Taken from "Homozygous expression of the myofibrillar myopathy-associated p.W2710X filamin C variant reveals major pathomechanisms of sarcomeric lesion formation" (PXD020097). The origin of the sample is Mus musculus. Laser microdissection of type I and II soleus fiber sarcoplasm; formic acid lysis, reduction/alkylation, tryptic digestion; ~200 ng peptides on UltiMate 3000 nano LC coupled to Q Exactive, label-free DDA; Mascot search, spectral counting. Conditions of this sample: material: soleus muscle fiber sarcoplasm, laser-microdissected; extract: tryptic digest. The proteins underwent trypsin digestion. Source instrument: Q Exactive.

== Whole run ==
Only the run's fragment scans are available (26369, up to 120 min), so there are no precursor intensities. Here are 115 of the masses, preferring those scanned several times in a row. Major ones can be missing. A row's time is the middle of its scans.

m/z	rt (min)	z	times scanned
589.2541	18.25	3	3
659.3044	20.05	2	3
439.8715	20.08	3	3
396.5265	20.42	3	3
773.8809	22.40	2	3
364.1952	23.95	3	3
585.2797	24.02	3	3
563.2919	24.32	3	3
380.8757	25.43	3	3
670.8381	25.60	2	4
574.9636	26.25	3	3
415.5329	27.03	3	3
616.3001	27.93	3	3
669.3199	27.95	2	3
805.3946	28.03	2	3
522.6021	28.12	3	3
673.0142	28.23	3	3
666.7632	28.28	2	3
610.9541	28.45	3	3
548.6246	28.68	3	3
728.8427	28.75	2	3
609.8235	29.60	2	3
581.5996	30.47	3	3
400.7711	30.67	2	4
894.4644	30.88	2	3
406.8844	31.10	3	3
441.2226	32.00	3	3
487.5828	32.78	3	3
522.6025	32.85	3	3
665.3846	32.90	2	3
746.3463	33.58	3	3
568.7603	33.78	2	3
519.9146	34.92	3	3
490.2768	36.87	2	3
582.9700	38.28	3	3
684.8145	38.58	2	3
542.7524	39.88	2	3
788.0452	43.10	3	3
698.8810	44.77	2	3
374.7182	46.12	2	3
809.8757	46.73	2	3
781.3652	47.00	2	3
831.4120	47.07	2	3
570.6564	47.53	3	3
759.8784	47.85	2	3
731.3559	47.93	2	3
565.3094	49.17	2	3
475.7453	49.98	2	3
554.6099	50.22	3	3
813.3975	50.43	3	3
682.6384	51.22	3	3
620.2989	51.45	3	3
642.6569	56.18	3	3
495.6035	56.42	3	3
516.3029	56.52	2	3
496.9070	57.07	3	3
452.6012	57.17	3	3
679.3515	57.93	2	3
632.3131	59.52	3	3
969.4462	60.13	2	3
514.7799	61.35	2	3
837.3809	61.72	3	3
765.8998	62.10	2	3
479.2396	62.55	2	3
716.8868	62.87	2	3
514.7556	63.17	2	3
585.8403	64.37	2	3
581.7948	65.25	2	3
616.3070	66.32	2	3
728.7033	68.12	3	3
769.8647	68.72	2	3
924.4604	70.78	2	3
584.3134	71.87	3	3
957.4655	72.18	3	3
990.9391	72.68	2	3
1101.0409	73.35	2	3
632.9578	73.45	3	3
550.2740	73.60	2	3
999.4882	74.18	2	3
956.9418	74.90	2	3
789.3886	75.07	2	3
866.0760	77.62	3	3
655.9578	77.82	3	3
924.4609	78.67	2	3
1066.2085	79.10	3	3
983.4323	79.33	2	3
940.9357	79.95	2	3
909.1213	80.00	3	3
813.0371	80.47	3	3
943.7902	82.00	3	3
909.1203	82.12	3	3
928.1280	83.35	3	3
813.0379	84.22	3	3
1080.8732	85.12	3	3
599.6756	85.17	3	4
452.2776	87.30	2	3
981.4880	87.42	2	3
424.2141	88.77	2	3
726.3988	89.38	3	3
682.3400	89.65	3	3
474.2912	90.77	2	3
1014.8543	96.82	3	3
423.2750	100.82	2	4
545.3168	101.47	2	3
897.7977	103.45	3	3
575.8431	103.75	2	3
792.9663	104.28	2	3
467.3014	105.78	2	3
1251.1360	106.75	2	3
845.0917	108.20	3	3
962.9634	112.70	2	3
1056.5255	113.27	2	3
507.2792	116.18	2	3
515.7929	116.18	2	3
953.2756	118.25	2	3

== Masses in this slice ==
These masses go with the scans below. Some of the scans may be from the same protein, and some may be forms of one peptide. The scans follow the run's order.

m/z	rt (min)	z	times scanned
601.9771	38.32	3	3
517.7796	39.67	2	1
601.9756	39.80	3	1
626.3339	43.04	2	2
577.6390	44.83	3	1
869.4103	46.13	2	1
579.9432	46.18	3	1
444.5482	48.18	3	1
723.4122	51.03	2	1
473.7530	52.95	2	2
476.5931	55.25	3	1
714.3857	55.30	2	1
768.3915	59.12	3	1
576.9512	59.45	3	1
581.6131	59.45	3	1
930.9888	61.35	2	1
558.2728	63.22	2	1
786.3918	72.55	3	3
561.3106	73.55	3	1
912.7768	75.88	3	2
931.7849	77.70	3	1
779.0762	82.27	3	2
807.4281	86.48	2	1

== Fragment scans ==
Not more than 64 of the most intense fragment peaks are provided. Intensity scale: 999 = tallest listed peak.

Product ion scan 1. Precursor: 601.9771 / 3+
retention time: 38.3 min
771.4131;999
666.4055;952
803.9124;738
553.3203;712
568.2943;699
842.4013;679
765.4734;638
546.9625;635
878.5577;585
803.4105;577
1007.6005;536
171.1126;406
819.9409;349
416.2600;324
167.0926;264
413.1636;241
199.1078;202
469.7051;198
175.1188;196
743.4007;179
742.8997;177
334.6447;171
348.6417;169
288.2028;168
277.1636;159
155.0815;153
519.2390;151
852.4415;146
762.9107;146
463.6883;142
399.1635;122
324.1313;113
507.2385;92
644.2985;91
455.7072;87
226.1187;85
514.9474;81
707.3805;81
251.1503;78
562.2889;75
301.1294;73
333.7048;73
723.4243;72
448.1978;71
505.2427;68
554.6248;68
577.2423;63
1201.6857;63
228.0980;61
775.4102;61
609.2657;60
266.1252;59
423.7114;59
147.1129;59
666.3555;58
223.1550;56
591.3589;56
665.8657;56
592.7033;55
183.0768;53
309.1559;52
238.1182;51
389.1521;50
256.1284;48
Putative IDs:
* TPGAM(ox)EH(cam)ELVLHQLR [high, 85%]
* none of these [very low, 15%]
What each peak is:
* 175.1188 = y1+
* 288.2028 = y2+
* 416.2600 = y3+
* 553.3203 = y4+
* 277.1636 = y4++
* 666.4055 = y5+
* 333.7048 = y5++
* 765.4734 = y6+
* 878.5577 = y7+
* 1007.6005 = y8+
* 1201.6857 = y9+
* 665.8657 = y10++
* 803.4105 = y13++
* 568.2943 = y14+++
* 199.1078 = b2+
* 256.1284 = b3+
* 399.1635 = b7++
* 463.6883 = b8++
* 771.4131 = y13-CH4SO++
* 238.1182 = b3-H2O+
* 309.1559 = b4-H2O+
* 171.1126 = a2+
* 155.0815 = PG internal
* 223.1550 = LH-CO internal
* 226.1187 = PGA internal
* 251.1503 = LH internal
* 266.1252 = HQ internal
* 324.1313 = EH(cam) internal
* 803.9124 = y13++ isotope

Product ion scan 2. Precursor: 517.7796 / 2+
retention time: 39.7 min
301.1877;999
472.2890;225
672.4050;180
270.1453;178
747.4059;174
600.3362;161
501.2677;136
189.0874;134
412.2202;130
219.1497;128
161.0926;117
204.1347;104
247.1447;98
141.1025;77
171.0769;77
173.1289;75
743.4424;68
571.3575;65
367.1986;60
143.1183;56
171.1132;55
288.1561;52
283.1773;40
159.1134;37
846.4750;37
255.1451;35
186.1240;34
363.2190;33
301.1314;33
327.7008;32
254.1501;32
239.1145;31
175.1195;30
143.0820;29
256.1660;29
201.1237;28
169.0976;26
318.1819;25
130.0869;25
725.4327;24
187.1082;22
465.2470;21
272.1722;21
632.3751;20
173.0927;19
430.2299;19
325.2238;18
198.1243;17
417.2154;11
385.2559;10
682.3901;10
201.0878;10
Putative IDs: no reliable match

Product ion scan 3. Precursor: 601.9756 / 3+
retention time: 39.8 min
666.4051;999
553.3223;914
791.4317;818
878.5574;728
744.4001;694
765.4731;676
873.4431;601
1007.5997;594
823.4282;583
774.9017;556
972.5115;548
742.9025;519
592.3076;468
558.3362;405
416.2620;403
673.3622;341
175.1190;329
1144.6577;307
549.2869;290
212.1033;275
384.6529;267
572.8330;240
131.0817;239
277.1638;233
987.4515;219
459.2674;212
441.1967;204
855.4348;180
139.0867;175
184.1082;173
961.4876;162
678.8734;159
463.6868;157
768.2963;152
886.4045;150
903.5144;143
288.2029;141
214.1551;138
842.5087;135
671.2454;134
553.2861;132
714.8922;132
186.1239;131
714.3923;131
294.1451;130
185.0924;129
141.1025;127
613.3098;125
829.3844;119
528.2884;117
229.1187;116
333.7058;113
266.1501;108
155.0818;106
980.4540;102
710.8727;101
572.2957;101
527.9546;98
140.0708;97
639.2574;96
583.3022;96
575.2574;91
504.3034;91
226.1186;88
The same precursor as scan 1. A modification may sit on another residue here, which would move the fragments between the two sites. Shared peaks include that scan's y3+, y4+, y4++, y5+, y5++, y6+, y7+ and y8+.
Putative IDs:
* (cam)-TPGAM(ox)EHELVLHQLR [high, 85%]
* none of these [very low, 15%]
What each peak is:
* 175.1190 = y1+
* 288.2029 = y2+
* 416.2620 = y3+
* 553.3223 = y4+
* 277.1638 = y4++
* 666.4051 = y5+
* 333.7058 = y5++
* 765.4731 = y6+
* 878.5574 = y7+
* 1007.5997 = y8+
* 504.3034 = y8++
* 1144.6577 = y9+
* 572.8330 = y9++
* 710.8727 = y11++
* 774.9017 = y13++
* 823.4282 = y14++
* 549.2869 = y14+++
* 463.6868 = b8++
* 678.8734 = y11-CH4SO++
* 742.9025 = y13-CH4SO++
* 791.4317 = y14-CH4SO++
* 131.0817 = a1+
* 155.0818 = PG internal
* 226.1186 = PGA internal
* 639.2574 = PGAM(ox)EH internal

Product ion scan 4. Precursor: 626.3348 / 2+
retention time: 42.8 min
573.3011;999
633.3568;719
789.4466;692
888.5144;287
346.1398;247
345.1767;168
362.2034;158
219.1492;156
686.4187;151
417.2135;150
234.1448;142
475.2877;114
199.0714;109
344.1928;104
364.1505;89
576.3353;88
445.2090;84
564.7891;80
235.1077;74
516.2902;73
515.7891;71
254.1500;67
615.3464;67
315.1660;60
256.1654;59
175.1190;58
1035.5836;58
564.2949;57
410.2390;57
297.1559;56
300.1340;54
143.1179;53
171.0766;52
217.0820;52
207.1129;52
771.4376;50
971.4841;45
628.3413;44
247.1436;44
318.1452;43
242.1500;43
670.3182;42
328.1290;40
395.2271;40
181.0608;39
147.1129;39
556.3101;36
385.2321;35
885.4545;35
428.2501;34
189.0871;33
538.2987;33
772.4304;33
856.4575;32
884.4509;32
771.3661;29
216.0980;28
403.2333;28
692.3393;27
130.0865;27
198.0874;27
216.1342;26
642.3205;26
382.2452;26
Putative IDs:
* ESFVK(fo)GTIQSK [high, 90%]
What each peak is:
* 147.1129 = y1+
* 234.1448 = y2+
* 362.2034 = y3+
* 475.2877 = y4+
* 576.3353 = y5+
* 633.3568 = y6+
* 789.4466 = y7+
* 395.2271 = y7++
* 888.5144 = y8+
* 1035.5836 = y9+
* 217.0820 = b2+
* 364.1505 = b3+
* 130.0865 = y1-NH3+
* 216.1342 = y2-H2O+
* 344.1928 = y3-H2O+
* 345.1767 = y3-NH3+
* 615.3464 = y6-H2O+
* 771.4376 = y7-H2O+
* 199.0714 = b2-H2O+
* 346.1398 = b3-H2O+
* 445.2090 = b4-H2O+
* 189.0871 = a2+
* 198.0874 = QS-H2O internal
* 207.1129 = SF-CO internal
* 216.0980 = QS internal
* 219.1492 = FV-CO internal
* 235.1077 = SF internal
* 242.1500 = IQ internal
* 247.1436 = FV internal
* 256.1654 = VK(fo) internal
* 297.1559 = K(fo)GT-H2O internal
* 315.1660 = K(fo)GT internal
* 403.2333 = FVK(fo) internal
* 428.2501 = K(fo)GTI internal

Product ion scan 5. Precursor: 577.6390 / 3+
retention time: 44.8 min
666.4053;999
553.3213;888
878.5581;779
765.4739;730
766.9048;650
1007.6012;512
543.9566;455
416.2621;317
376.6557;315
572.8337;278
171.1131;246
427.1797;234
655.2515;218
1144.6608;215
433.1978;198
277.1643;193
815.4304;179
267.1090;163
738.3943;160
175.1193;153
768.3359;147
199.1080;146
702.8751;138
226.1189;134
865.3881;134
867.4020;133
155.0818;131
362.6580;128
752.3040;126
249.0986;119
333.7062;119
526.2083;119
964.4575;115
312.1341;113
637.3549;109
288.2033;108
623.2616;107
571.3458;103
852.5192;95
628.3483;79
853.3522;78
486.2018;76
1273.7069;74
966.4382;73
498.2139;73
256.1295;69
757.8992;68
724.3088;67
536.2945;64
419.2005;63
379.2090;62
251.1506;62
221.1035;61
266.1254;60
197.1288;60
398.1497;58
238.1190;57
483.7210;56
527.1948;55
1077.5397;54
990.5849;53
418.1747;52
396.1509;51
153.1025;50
Relative to scan 3, this peptide measures about 73.01 Da lighter. Shared peaks include that scan's y4++, y5+, y5++, y6+, y7+, y8+, y9+ and y9++. Shifted by that mass, divided by the ion's charge: that scan's b8++ to 427.1797, y13++ to 738.3943 (y12++ here).
Putative IDs:
* TPGAMEHELVLHQLR [very high, 99%]
What each peak is:
* 175.1193 = y1+
* 288.2033 = y2+
* 416.2621 = y3+
* 553.3213 = y4+
* 277.1643 = y4++
* 666.4053 = y5+
* 333.7062 = y5++
* 765.4739 = y6+
* 878.5581 = y7+
* 1007.6012 = y8+
* 1144.6608 = y9+
* 572.8337 = y9++
* 1273.7069 = y10+
* 637.3549 = y10++
* 702.8751 = y11++
* 738.3943 = y12++
* 766.9048 = y13++
* 815.4304 = y14++
* 543.9566 = y14+++
* 199.1080 = b2+
* 256.1295 = b3+
* 724.3088 = b7+
* 362.6580 = b7++
* 853.3522 = b8+
* 427.1797 = b8++
* 966.4382 = b9+
* 483.7210 = b9++
* 536.2945 = y4-NH3+
* 628.3483 = y10-H2O++
* 757.8992 = y13-H2O++
* 238.1190 = b3-H2O+
* 418.1747 = b8-H2O++
* 171.1131 = a2+
* 155.0818 = PG internal
* 226.1189 = PGA internal
* 249.0986 = EH-H2O internal
* 251.1506 = LH internal
* 266.1254 = HQ internal
* 267.1090 = EH internal
* 379.2090 = LHQ internal
* 396.1509 = EHE internal
* 398.1497 = MEH internal
* 486.2018 = PGAME internal
* 527.1948 = MEHE internal
* 623.2616 = PGAMEH internal

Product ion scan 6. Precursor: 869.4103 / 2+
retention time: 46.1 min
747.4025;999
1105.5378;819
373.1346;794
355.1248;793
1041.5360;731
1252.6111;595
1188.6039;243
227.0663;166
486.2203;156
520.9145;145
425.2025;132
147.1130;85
Putative IDs:
* EDQIFPM(ox)NPPKYDK [high, 90%]
What each peak is:
* 147.1130 = y1+
* 425.2025 = y3+
* 747.4025 = y6+
* 1105.5378 = y9+
* 1252.6111 = y10+
* 373.1346 = b3+
* 486.2203 = b4+
* 1041.5360 = y9-CH4SO+
* 1188.6039 = y10-CH4SO+
* 227.0663 = b2-H2O+
* 355.1248 = b3-H2O+

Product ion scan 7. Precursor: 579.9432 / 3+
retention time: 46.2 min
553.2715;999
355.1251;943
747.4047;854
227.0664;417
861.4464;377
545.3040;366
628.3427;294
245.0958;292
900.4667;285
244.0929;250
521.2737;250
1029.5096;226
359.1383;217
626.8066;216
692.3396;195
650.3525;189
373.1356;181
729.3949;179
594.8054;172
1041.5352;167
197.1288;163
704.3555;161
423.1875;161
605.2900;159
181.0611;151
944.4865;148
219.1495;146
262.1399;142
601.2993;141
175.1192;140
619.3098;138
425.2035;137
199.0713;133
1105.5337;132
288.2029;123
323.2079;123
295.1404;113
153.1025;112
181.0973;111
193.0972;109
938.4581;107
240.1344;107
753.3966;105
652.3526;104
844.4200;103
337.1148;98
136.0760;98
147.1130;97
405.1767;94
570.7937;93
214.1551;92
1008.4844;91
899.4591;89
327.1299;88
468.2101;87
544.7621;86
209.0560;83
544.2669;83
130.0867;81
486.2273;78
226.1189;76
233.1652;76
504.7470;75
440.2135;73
The same neutral mass as scan 6, in a different charge state and at about the same time. The peaks in common include that scan's b3+, y1+, y3+, y6+ and y9+.
Putative IDs:
* EDQIFPM(ox)NPPKYDK [very high, 99%]
What each peak is:
* 147.1130 = y1+
* 262.1399 = y2+
* 425.2035 = y3+
* 650.3525 = y5+
* 747.4047 = y6+
* 861.4464 = y7+
* 1008.4844 = y8+
* 504.7470 = y8++
* 1105.5337 = y9+
* 553.2715 = y9++
* 626.8066 = y10++
* 373.1356 = b3+
* 130.0867 = y1-NH3+
* 729.3949 = y6-H2O+
* 844.4200 = y7-NH3+
* 944.4865 = y8-CH4SO+
* 1041.5352 = y9-CH4SO+
* 521.2737 = y9-CH4SO++
* 544.2669 = y9-H2O++
* 544.7621 = y9-NH3++
* 594.8054 = y10-CH4SO++
* 227.0664 = b2-H2O+
* 355.1251 = b3-H2O+
* 468.2101 = b4-H2O+
* 244.0929 = DQ internal
* 245.0958 = PM(ox) internal
* 323.2079 = PPK internal
* 359.1383 = PM(ox)N internal
* 601.2993 = PPKYD internal
* 136.0760 = imm(Y)

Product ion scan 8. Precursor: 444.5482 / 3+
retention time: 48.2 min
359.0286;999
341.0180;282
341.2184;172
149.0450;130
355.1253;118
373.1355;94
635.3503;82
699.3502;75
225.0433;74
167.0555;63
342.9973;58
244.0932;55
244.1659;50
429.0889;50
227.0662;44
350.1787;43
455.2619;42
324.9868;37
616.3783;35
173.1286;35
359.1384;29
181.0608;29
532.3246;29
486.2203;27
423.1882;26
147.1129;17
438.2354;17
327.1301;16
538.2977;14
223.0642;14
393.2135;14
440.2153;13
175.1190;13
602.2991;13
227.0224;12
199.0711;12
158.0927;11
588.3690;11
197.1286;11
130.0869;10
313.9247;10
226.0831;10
Against scan 6, the neutral mass is about 406.18 Da lighter. Recurring here: scan 6's b3+, b4+ and y1+. Shifted by that mass: scan 6's y6+ to 341.2184 (y3+ here), y9+ to 699.3502 (y6+ here).
Putative IDs:
* EDQIFPM(ox)NPPK [very high, 99%]
What each peak is:
* 147.1129 = y1+
* 244.1659 = y2+
* 341.2184 = y3+
* 455.2619 = y4+
* 602.2991 = y5+
* 699.3502 = y6+
* 350.1787 = y6++
* 373.1355 = b3+
* 486.2203 = b4+
* 130.0869 = y1-NH3+
* 438.2354 = y4-NH3+
* 538.2977 = y5-CH4SO+
* 635.3503 = y6-CH4SO+
* 227.0662 = b2-H2O+
* 355.1253 = b3-H2O+
* 359.1384 = PM(ox)N internal

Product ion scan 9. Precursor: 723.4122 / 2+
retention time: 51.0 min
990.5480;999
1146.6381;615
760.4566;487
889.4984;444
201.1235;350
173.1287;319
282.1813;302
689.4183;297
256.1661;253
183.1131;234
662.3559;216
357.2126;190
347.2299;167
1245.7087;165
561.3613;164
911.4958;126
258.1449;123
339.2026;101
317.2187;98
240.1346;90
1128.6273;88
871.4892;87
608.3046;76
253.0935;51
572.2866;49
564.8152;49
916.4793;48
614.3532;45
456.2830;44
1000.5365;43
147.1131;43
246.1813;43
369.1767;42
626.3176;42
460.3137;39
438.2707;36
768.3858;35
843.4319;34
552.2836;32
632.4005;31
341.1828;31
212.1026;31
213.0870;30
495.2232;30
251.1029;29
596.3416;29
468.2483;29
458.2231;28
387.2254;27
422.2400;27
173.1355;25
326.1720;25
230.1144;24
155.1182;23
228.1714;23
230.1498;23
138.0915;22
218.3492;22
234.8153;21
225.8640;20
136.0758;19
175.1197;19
Putative IDs:
* VTVK(fo)TEAGATLTVK [high, 90%]
What each peak is:
* 147.1131 = y1+
* 246.1813 = y2+
* 347.2299 = y3+
* 460.3137 = y4+
* 561.3613 = y5+
* 632.4005 = y6+
* 689.4183 = y7+
* 760.4566 = y8+
* 889.4984 = y9+
* 990.5480 = y10+
* 1146.6381 = y11+
* 1245.7087 = y12+
* 201.1235 = b2+
* 456.2830 = b4+
* 228.1714 = y2-H2O+
* 871.4892 = y9-H2O+
* 1128.6273 = y11-H2O+
* 564.8152 = y11-H2O++
* 614.3532 = y12-H2O++
* 183.1131 = b2-H2O+
* 282.1813 = b3-H2O+
* 438.2707 = b4-H2O+
* 173.1287 = a2+
* 212.1026 = GAT-H2O internal
* 230.1144 = GAT internal
* 230.1498 = K(fo)T-CO internal
* 240.1346 = K(fo)T-H2O internal
* 256.1661 = VK(fo) internal
* 258.1449 = K(fo)T internal
* 339.2026 = TVK(fo)-H2O internal
* 357.2126 = TVK(fo) internal
* 387.2254 = ATLT internal
* 458.2231 = K(fo)TEA internal

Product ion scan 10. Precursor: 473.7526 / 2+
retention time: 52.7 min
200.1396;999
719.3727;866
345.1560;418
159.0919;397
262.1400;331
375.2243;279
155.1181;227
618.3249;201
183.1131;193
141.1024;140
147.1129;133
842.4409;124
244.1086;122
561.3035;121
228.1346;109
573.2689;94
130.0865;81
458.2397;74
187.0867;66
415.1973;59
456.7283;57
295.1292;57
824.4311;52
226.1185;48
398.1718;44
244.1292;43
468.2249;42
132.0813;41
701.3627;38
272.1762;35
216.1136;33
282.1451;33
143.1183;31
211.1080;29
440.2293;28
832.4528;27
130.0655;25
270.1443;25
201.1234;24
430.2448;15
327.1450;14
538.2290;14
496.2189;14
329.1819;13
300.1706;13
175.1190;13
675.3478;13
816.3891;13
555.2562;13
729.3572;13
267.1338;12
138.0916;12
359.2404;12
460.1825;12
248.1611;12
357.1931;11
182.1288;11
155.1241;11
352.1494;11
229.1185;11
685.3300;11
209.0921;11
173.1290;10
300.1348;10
Putative IDs:
* NITGWLDK [very high, 99%]
What each peak is:
* 147.1129 = y1+
* 262.1400 = y2+
* 375.2243 = y3+
* 561.3035 = y4+
* 618.3249 = y5+
* 719.3727 = y6+
* 832.4528 = y7+
* 228.1346 = b2+
* 329.1819 = b3+
* 130.0865 = y1-NH3+
* 244.1292 = y2-H2O+
* 701.3627 = y6-H2O+
* 211.1080 = b2-NH3+
* 555.2562 = b5-NH3+
* 200.1396 = a2+
* 201.1234 = LD-CO internal
* 216.1136 = GW-CO internal
* 229.1185 = LD internal
* 244.1086 = GW internal
* 272.1762 = WL-CO internal
* 300.1706 = WL internal
* 327.1450 = TGW-H2O internal
* 345.1560 = TGW internal
* 357.1931 = GWL internal
* 415.1973 = WLD internal
* 458.2397 = ITGW internal
* 159.0919 = imm(W)

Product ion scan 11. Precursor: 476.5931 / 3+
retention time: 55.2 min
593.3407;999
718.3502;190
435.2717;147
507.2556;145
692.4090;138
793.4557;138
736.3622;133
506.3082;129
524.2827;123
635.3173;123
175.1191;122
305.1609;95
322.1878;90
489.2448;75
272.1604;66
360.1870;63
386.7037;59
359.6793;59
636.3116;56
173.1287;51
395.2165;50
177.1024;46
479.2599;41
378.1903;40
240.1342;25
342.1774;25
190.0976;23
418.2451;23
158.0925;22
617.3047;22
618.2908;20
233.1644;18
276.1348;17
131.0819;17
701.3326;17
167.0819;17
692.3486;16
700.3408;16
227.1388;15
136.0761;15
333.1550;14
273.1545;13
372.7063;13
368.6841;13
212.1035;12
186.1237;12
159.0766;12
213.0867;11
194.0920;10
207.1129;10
Putative IDs:
* KGSSFQTVSALFR [very high, 99%]
What each peak is:
* 175.1191 = y1+
* 322.1878 = y2+
* 435.2717 = y3+
* 506.3082 = y4+
* 593.3407 = y5+
* 692.4090 = y6+
* 793.4557 = y7+
* 186.1237 = b2+
* 273.1545 = b3+
* 360.1870 = b4+
* 507.2556 = b5+
* 635.3173 = b6+
* 736.3622 = b7+
* 368.6841 = b7++
* 158.0925 = y1-NH3+
* 305.1609 = y2-NH3+
* 418.2451 = y3-NH3+
* 342.1774 = b4-H2O+
* 489.2448 = b5-H2O+
* 617.3047 = b6-H2O+
* 618.2908 = b6-NH3+
* 718.3502 = b7-H2O+
* 359.6793 = b7-H2O++
* 479.2599 = a5+
* 131.0819 = SA-CO internal
* 159.0766 = SA internal
* 272.1604 = SAL internal
* 276.1348 = FQ internal

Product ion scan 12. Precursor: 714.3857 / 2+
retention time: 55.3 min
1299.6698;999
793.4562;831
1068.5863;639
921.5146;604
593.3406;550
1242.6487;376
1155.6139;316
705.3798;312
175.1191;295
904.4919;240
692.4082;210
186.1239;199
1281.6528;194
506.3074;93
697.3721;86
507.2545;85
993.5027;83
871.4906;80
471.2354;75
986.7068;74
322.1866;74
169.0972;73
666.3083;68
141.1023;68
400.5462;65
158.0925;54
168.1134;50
The same neutral mass as scan 11, at another charge and at about the same time. Shared peaks include scan 11's b2+, b5+, y1+, y2+, y4+, y5+, y6+ and y7+.
Putative IDs:
* KGSSFQTVSALFR [very high, 99%]
What each peak is:
* 175.1191 = y1+
* 322.1866 = y2+
* 506.3074 = y4+
* 593.3406 = y5+
* 692.4082 = y6+
* 793.4562 = y7+
* 921.5146 = y8+
* 1068.5863 = y9+
* 1155.6139 = y10+
* 1242.6487 = y11+
* 1299.6698 = y12+
* 186.1239 = b2+
* 507.2545 = b5+
* 993.5027 = b10+
* 158.0925 = y1-NH3+
* 904.4919 = y8-NH3+
* 1281.6528 = y12-H2O+
* 168.1134 = b2-H2O+
* 169.0972 = b2-NH3+
* 705.3798 = precursor-H2O++

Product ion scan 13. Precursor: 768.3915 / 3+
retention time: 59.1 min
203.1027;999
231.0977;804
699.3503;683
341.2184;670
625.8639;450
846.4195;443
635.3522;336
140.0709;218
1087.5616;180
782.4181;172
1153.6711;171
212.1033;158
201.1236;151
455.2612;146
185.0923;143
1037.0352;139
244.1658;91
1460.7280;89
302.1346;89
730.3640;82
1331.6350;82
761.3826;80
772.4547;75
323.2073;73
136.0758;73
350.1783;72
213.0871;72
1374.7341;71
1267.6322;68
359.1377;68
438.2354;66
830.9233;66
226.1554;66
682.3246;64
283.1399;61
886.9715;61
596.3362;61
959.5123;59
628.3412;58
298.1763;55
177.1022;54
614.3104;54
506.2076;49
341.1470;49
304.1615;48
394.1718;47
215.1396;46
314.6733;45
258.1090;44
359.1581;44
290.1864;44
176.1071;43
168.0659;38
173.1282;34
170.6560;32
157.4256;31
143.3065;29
Against scan 8, this peptide measures about 971.53 Da heavier. Shared peaks include scan 8's y2+, y3+, y4+, y6+ and y6++.
Putative IDs:
* TEAGATLTVKEDQIFPM(ox)NPPK [very high, 99%]
What each peak is:
* 244.1658 = y2+
* 341.2184 = y3+
* 455.2612 = y4+
* 699.3503 = y6+
* 350.1783 = y6++
* 846.4195 = y7+
* 1087.5616 = y9+
* 1331.6350 = y11+
* 730.3640 = y12++
* 886.9715 = y15++
* 1037.0352 = y19++
* 231.0977 = b2+
* 302.1346 = b3+
* 359.1581 = b4+
* 226.1554 = y2-H2O+
* 323.2073 = y3-H2O+
* 438.2354 = y4-NH3+
* 635.3522 = y6-CH4SO+
* 682.3246 = y6-NH3+
* 782.4181 = y7-CH4SO+
* 1267.6322 = y11-CH4SO+
* 213.0871 = b2-H2O+
* 341.1470 = b4-H2O+
* 203.1027 = a2+
* 173.1282 = TV-CO internal
* 201.1236 = TV internal
* 212.1033 = NP internal
* 215.1396 = TL internal
* 258.1090 = EAG internal
* 359.1377 = PM(ox)N internal
* 506.2076 = FPM(ox)N internal

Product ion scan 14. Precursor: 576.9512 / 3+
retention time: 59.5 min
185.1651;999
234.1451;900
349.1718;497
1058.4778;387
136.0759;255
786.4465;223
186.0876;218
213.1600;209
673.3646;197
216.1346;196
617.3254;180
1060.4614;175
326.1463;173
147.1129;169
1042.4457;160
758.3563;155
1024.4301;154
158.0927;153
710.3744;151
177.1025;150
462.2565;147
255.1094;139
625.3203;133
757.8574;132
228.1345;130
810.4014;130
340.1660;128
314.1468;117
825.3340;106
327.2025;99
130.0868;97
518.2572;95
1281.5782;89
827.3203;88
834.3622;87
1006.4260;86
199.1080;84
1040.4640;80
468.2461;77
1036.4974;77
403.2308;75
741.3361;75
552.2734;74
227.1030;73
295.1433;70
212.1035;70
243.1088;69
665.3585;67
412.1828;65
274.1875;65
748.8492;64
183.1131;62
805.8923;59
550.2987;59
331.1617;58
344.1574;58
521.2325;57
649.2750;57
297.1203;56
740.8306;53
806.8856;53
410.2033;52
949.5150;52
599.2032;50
Putative IDs:
* VLNASAIPEGQYIDSK and an aluminium ion in place of three protons (+23.958 Da), position not fixed by the fragments [high, 90%]
What each peak is:
* 147.1129 = y1+
* 234.1451 = y2+
* 349.1718 = y3+
* 462.2565 = y4+
* 625.3203 = y5+
* 810.4014 = y7+
* 1060.4614 = y9+
* 213.1600 = b2+
* 327.2025 = b3+
* 130.0868 = y1-NH3+
* 216.1346 = y2-H2O+
* 331.1617 = y3-H2O+
* 1042.4457 = y9-H2O+
* 468.2461 = b5-NH3+
* 185.1651 = a2+
* 158.0927 = NA-CO internal
* 186.0876 = NA internal
* 228.1345 = LN internal
* 344.1574 = NASA internal
* 599.2032 = PE(al)GQY internal
* 136.0759 = imm(Y)

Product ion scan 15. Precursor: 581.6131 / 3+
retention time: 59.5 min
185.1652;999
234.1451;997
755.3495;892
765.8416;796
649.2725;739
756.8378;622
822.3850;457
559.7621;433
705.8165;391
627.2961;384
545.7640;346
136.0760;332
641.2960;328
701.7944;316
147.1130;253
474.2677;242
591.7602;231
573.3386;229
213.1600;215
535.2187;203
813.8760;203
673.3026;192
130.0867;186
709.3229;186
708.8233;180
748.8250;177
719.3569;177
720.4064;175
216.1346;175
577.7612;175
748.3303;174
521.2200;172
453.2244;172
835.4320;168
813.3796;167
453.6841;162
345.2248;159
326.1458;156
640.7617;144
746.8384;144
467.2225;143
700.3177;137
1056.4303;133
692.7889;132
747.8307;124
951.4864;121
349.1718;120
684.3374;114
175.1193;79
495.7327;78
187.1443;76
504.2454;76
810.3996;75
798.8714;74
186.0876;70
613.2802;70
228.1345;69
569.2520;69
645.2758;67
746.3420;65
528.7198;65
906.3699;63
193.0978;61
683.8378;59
Against scan 14, the neutral mass is about 13.99 Da heavier. The peaks in common include scan 14's b2+, y1+, y2+, y3+ and y7+.
Putative IDs:
* VLNASAIPEGQYIDSK + a calcium ion in place of two protons (+37.947 Da) (site open) [high, 90%]
What each peak is:
* 147.1130 = y1+
* 234.1451 = y2+
* 349.1718 = y3+
* 810.3996 = y7+
* 673.3026 = y12++
* 708.8233 = y13++
* 765.8416 = y14++
* 822.3850 = y15++
* 213.1600 = b2+
* 130.0867 = y1-NH3+
* 216.1346 = y2-H2O+
* 1056.4303 = y9-H2O+
* 528.7198 = y9-H2O++
* 756.8378 = y14-H2O++
* 813.3796 = y15-H2O++
* 813.8760 = y15-NH3++
* 185.1652 = a2+
* 186.0876 = NA internal
* 228.1345 = LN internal
* 136.0760 = imm(Y)
* 709.3229 = y13++ isotope

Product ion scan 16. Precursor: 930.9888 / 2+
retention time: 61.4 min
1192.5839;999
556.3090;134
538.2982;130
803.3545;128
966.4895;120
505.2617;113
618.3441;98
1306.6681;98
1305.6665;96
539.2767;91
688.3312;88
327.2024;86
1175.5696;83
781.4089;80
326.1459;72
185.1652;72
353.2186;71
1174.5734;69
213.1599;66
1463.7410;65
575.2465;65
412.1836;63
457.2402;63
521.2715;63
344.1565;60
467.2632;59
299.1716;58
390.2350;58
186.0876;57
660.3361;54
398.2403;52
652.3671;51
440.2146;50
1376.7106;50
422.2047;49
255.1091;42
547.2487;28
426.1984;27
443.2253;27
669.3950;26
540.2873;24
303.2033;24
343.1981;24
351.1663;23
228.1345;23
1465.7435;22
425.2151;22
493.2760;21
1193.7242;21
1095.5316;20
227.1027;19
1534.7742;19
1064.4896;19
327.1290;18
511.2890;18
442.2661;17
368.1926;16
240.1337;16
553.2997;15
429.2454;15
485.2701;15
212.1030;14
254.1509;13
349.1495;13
Relative to scan 14, this peptide measures about 132.13 Da heavier. Shared peaks include that scan's b2+ and b3+. Moved by the same mass: scan 14's y9+ to 1192.5839 (y10+ here).
Putative IDs:
* VLNASAIPEGQYIDSK(fo)K [high, 90%]
What each peak is:
* 303.2033 = y2+
* 390.2350 = y3+
* 505.2617 = y4+
* 618.3441 = y5+
* 781.4089 = y6+
* 966.4895 = y8+
* 1095.5316 = y9+
* 1192.5839 = y10+
* 1305.6665 = y11+
* 1376.7106 = y12+
* 1463.7410 = y13+
* 1534.7742 = y14+
* 213.1599 = b2+
* 327.2024 = b3+
* 398.2403 = b4+
* 485.2701 = b5+
* 556.3090 = b6+
* 669.3950 = b7+
* 1174.5734 = y10-H2O+
* 467.2632 = b5-H2O+
* 538.2982 = b6-H2O+
* 539.2767 = b6-NH3+
* 652.3671 = b7-NH3+
* 185.1652 = a2+
* 186.0876 = NA internal
* 227.1027 = PE internal
* 228.1345 = LN internal
* 299.1716 = LNA internal
* 343.1981 = ASAI internal
* 344.1565 = NASA internal
* 349.1495 = GQY internal
* 412.1836 = PEGQ internal
* 575.2465 = PEGQY internal
* 688.3312 = PEGQYI internal
* 1175.5696 = y10-H2O+ isotope
* 1306.6681 = y11+ isotope

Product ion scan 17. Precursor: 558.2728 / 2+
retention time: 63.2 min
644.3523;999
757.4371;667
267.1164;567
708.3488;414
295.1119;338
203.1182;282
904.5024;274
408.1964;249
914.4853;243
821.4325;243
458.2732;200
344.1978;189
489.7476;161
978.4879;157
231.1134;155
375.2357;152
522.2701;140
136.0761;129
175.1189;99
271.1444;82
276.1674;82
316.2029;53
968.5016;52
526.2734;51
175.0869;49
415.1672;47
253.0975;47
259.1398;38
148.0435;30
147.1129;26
Putative IDs:
* M(ox)FLWM(ox)VTR [very high, 99%]
What each peak is:
* 175.1189 = y1+
* 276.1674 = y2+
* 375.2357 = y3+
* 522.2701 = y4+
* 708.3488 = y5+
* 821.4325 = y6+
* 968.5016 = y7+
* 295.1119 = b2+
* 408.1964 = b3+
* 259.1398 = y2-NH3+
* 458.2732 = y4-CH4SO+
* 644.3523 = y5-CH4SO+
* 757.4371 = y6-CH4SO+
* 904.5024 = y7-CH4SO+
* 231.1134 = b2-CH4SO+
* 344.1978 = b3-CH4SO+
* 267.1164 = a2+
* 526.2734 = precursor-CH4SO++

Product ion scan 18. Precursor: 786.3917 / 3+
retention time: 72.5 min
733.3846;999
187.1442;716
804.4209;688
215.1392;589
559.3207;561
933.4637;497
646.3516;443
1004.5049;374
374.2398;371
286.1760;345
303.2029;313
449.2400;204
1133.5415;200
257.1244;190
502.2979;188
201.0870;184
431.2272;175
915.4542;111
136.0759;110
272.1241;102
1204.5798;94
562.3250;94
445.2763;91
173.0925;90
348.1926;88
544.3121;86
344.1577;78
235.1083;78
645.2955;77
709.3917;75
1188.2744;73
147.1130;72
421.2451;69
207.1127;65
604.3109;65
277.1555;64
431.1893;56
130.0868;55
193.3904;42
Putative IDs:
* TLAYLFSGAQTAEAEASSGGAAK(fo)K [high, 90%]
What each peak is:
* 147.1130 = y1+
* 303.2029 = y2+
* 374.2398 = y3+
* 445.2763 = y4+
* 502.2979 = y5+
* 559.3207 = y6+
* 646.3516 = y7+
* 733.3846 = y8+
* 804.4209 = y9+
* 933.4637 = y10+
* 1004.5049 = y11+
* 1133.5415 = y12+
* 1204.5798 = y13+
* 215.1392 = b2+
* 286.1760 = b3+
* 449.2400 = b4+
* 562.3250 = b5+
* 709.3917 = b6+
* 130.0868 = y1-NH3+
* 915.4542 = y10-H2O+
* 431.2272 = b4-H2O+
* 544.3121 = b5-H2O+
* 187.1442 = a2+
* 421.2451 = a4+
* 173.0925 = TA internal
* 201.0870 = AE internal
* 207.1127 = AY-CO internal
* 235.1083 = AY internal
* 257.1244 = GAQ internal
* 272.1241 = AEA internal
* 277.1555 = YL internal
* 344.1577 = SGAQ internal
* 348.1926 = LAY internal
* 136.0759 = imm(Y)

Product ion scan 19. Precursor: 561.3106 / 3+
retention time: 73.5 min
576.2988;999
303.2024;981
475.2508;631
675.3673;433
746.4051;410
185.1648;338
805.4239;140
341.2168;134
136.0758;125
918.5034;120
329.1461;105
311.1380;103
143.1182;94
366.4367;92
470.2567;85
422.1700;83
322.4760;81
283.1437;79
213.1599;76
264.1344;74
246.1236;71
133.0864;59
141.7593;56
Putative IDs:
* VIQYFATIAVTGDK(fo)K [high, 85%]
* none of these [very low, 15%]
What each peak is:
* 303.2024 = y2+
* 475.2508 = y4+
* 576.2988 = y5+
* 675.3673 = y6+
* 746.4051 = y7+
* 213.1599 = b2+
* 341.2168 = b3+
* 805.4239 = b7-H2O+
* 918.5034 = b8-H2O+
* 185.1648 = a2+
* 283.1437 = YF-CO internal
* 311.1380 = YF internal
* 329.1461 = GDK(fo) internal
* 136.0758 = imm(Y)

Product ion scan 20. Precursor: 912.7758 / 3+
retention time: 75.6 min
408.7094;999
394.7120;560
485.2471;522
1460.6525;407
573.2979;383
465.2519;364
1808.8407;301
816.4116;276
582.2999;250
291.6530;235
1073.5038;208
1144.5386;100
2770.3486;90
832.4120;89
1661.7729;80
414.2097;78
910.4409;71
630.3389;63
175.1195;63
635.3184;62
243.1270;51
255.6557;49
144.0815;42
Putative IDs:
* RQEAPPHIFSISDNAYQFMLTDR [very high, 99%]
What each peak is:
* 175.1195 = y1+
* 635.3184 = y5+
* 910.4409 = y7+
* 1073.5038 = y8+
* 1144.5386 = y9+
* 1460.6525 = y12+
* 414.2097 = b3+
* 485.2471 = b4+
* 243.1270 = b4++
* 582.2999 = b5+
* 291.6530 = b5++
* 816.4116 = b7+
* 408.7094 = b7++
* 465.2519 = b8++
* 832.4120 = b15++
* 573.2979 = b10-H2O++

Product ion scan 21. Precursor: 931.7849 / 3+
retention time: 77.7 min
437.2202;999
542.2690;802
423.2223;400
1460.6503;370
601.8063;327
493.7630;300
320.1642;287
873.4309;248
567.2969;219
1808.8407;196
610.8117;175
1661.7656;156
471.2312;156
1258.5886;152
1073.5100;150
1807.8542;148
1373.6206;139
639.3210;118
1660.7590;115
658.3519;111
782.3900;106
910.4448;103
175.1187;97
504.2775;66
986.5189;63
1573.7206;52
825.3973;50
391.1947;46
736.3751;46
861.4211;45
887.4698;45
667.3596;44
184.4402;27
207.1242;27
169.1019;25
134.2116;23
Against scan 20, this peptide measures about 57.03 Da heavier. Shared peaks include that scan's y1+, y7+, y8+ and y12+. Shifted by that mass, divided by the ion's charge: that scan's b3+ to 471.2312, b4+ to 542.2690, b5+ to 639.3210, b5++ to 320.1642, b7+ to 873.4309.
Putative IDs:
* (cam)-RQEAPPHIFSISDNAYQFMLTDR [moderate, 70%]
* none of these [very low, 30%]
What each peak is:
* 175.1187 = y1+
* 391.1947 = y3+
* 504.2775 = y4+
* 782.3900 = y6+
* 910.4448 = y7+
* 1073.5100 = y8+
* 1258.5886 = y10+
* 1373.6206 = y11+
* 1460.6503 = y12+
* 1573.7206 = y13+
* 1660.7590 = y14+
* 471.2312 = b3+
* 542.2690 = b4+
* 639.3210 = b5+
* 320.1642 = b5++
* 736.3751 = b6+
* 873.4309 = b7+
* 437.2202 = b7++
* 986.5189 = b8+
* 493.7630 = b8++
* 567.2969 = b9++
* 610.8117 = b10++
* 667.3596 = b11++
* 825.3973 = b14++
* 601.8063 = b10-H2O++
* 658.3519 = b11-H2O++
* 1661.7656 = y14+ isotope

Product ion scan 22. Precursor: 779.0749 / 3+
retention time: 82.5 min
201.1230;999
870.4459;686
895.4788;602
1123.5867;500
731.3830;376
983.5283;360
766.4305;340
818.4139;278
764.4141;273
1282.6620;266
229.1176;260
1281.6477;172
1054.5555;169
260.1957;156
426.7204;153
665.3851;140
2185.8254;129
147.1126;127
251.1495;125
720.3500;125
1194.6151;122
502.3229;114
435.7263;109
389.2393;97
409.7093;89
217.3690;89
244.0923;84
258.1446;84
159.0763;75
Putative IDs:
* IHFGTTGK(fo)LASADIETYLLEK [high, 90%]
What each peak is:
* 147.1126 = y1+
* 389.2393 = y3+
* 502.3229 = y4+
* 665.3851 = y5+
* 766.4305 = y6+
* 895.4788 = y7+
* 1123.5867 = y9+
* 1194.6151 = y10+
* 1281.6477 = y11+
* 251.1495 = b2+
* 870.4459 = b8+
* 435.7263 = b8++
* 983.5283 = b9+
* 258.1446 = y2-H2O+
* 426.7204 = b8-H2O++
* 159.0763 = GT internal
* 201.1230 = DI-CO internal
* 229.1176 = DI internal
* 1282.6620 = y11+ isotope

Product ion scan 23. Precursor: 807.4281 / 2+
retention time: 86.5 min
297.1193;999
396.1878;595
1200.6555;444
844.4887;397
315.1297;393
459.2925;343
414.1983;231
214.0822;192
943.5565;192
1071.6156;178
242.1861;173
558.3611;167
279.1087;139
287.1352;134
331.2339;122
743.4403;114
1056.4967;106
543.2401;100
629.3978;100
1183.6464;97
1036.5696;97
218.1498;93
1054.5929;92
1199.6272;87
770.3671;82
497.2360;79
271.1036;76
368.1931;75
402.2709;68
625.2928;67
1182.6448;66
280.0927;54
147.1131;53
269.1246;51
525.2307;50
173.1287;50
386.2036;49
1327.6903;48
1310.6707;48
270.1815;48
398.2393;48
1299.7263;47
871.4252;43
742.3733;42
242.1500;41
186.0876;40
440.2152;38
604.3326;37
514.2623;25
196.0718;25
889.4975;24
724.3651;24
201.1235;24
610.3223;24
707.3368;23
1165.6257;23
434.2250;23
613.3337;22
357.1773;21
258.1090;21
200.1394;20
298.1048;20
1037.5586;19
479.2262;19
Putative IDs:
* (fo)-GQTVEQVTNAVGALAK [high, 85%]
* none of these [very low, 15%]
What each peak is:
* 147.1131 = y1+
* 218.1498 = y2+
* 331.2339 = y3+
* 402.2709 = y4+
* 459.2925 = y5+
* 558.3611 = y6+
* 629.3978 = y7+
* 743.4403 = y8+
* 844.4887 = y9+
* 943.5565 = y10+
* 1071.6156 = y11+
* 1200.6555 = y12+
* 1299.7263 = y13+
* 214.0822 = b2+
* 315.1297 = b3+
* 414.1983 = b4+
* 543.2401 = b5+
* 770.3671 = b7+
* 1056.4967 = b10+
* 200.1394 = y2-H2O+
* 201.1235 = y2-NH3+
* 1054.5929 = y11-NH3+
* 1182.6448 = y12-H2O+
* 196.0718 = b2-H2O+
* 297.1193 = b3-H2O+
* 298.1048 = b3-NH3+
* 396.1878 = b4-H2O+
* 525.2307 = b5-H2O+
* 186.0876 = a2+
* 287.1352 = a3+
* 386.2036 = a4+
* 742.3733 = a7+
* 242.1500 = GAL internal
* 258.1090 = EQ internal
* 357.1773 = VEQ internal

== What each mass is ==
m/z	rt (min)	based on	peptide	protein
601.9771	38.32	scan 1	TPGAM(ox)EH(cam)ELVLHQLR	Myh2 (or a close relative)
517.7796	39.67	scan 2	no label	-
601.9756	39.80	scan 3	(cam)-TPGAM(ox)EHELVLHQLR	Myh2 (or a close relative)
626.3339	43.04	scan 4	ESFVK(fo)GTIQSK	Myh2
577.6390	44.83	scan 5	TPGAMEHELVLHQLR	Myh2 (or a close relative)
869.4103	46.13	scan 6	EDQIFPM(ox)NPPKYDK	Myh2
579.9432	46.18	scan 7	EDQIFPM(ox)NPPKYDK	Myh2
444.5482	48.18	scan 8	EDQIFPM(ox)NPPK	Myh2
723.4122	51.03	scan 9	VTVK(fo)TEAGATLTVK	Myh2
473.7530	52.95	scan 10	NITGWLDK	Myh2 (or a close relative)
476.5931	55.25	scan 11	KGSSFQTVSALFR	Myh2 (or a close relative)
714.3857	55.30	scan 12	KGSSFQTVSALFR	Myh2 (or a close relative)
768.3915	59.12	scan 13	TEAGATLTVKEDQIFPM(ox)NPPK	Myh2
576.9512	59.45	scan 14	VLNASAIPEGQYIDSK, carrying an aluminium ion in place of three protons (+23.958 Da) at an undetermined site	Myh2
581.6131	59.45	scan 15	VLNASAIPEGQYIDSK plus a calcium ion in place of two protons (+37.947 Da), site not determined	Myh2
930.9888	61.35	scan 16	VLNASAIPEGQYIDSK(fo)K	Myh2
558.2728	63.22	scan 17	M(ox)FLWM(ox)VTR	Myh2 (or a close relative)
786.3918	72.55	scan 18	TLAYLFSGAQTAEAEASSGGAAK(fo)K	Myh2
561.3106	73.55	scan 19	VIQYFATIAVTGDK(fo)K	Myh2 (or a close relative)
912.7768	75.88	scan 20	RQEAPPHIFSISDNAYQFMLTDR	Myh2 (or a close relative)
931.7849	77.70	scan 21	(cam)-RQEAPPHIFSISDNAYQFMLTDR (uncertain)	Myh2 (or a close relative), if the peptide is right
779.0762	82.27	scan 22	IHFGTTGK(fo)LASADIETYLLEK	Myh2 (or a close relative)
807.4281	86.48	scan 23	(fo)-GQTVEQVTNAVGALAK	Myh2

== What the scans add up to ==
- Scans 1, 3, 4, 5, 6, 7, 8, 9, 10, 11, 12, 13, 14, 15, 16, 17, 18, 19, 20, 22 and 23: 16 peptides of Myosin-2 (Myh2, G3UW82). These scans cover residues 45-55, 60-87, 148-170, 192-206, 253-273, 417-432, 438-445, 592-599, 619-642, 647-659, 687-701 and 731-747 of its 1942 residues. 7 of the peptides could also come from a close relative. Scan 21 may belong here too.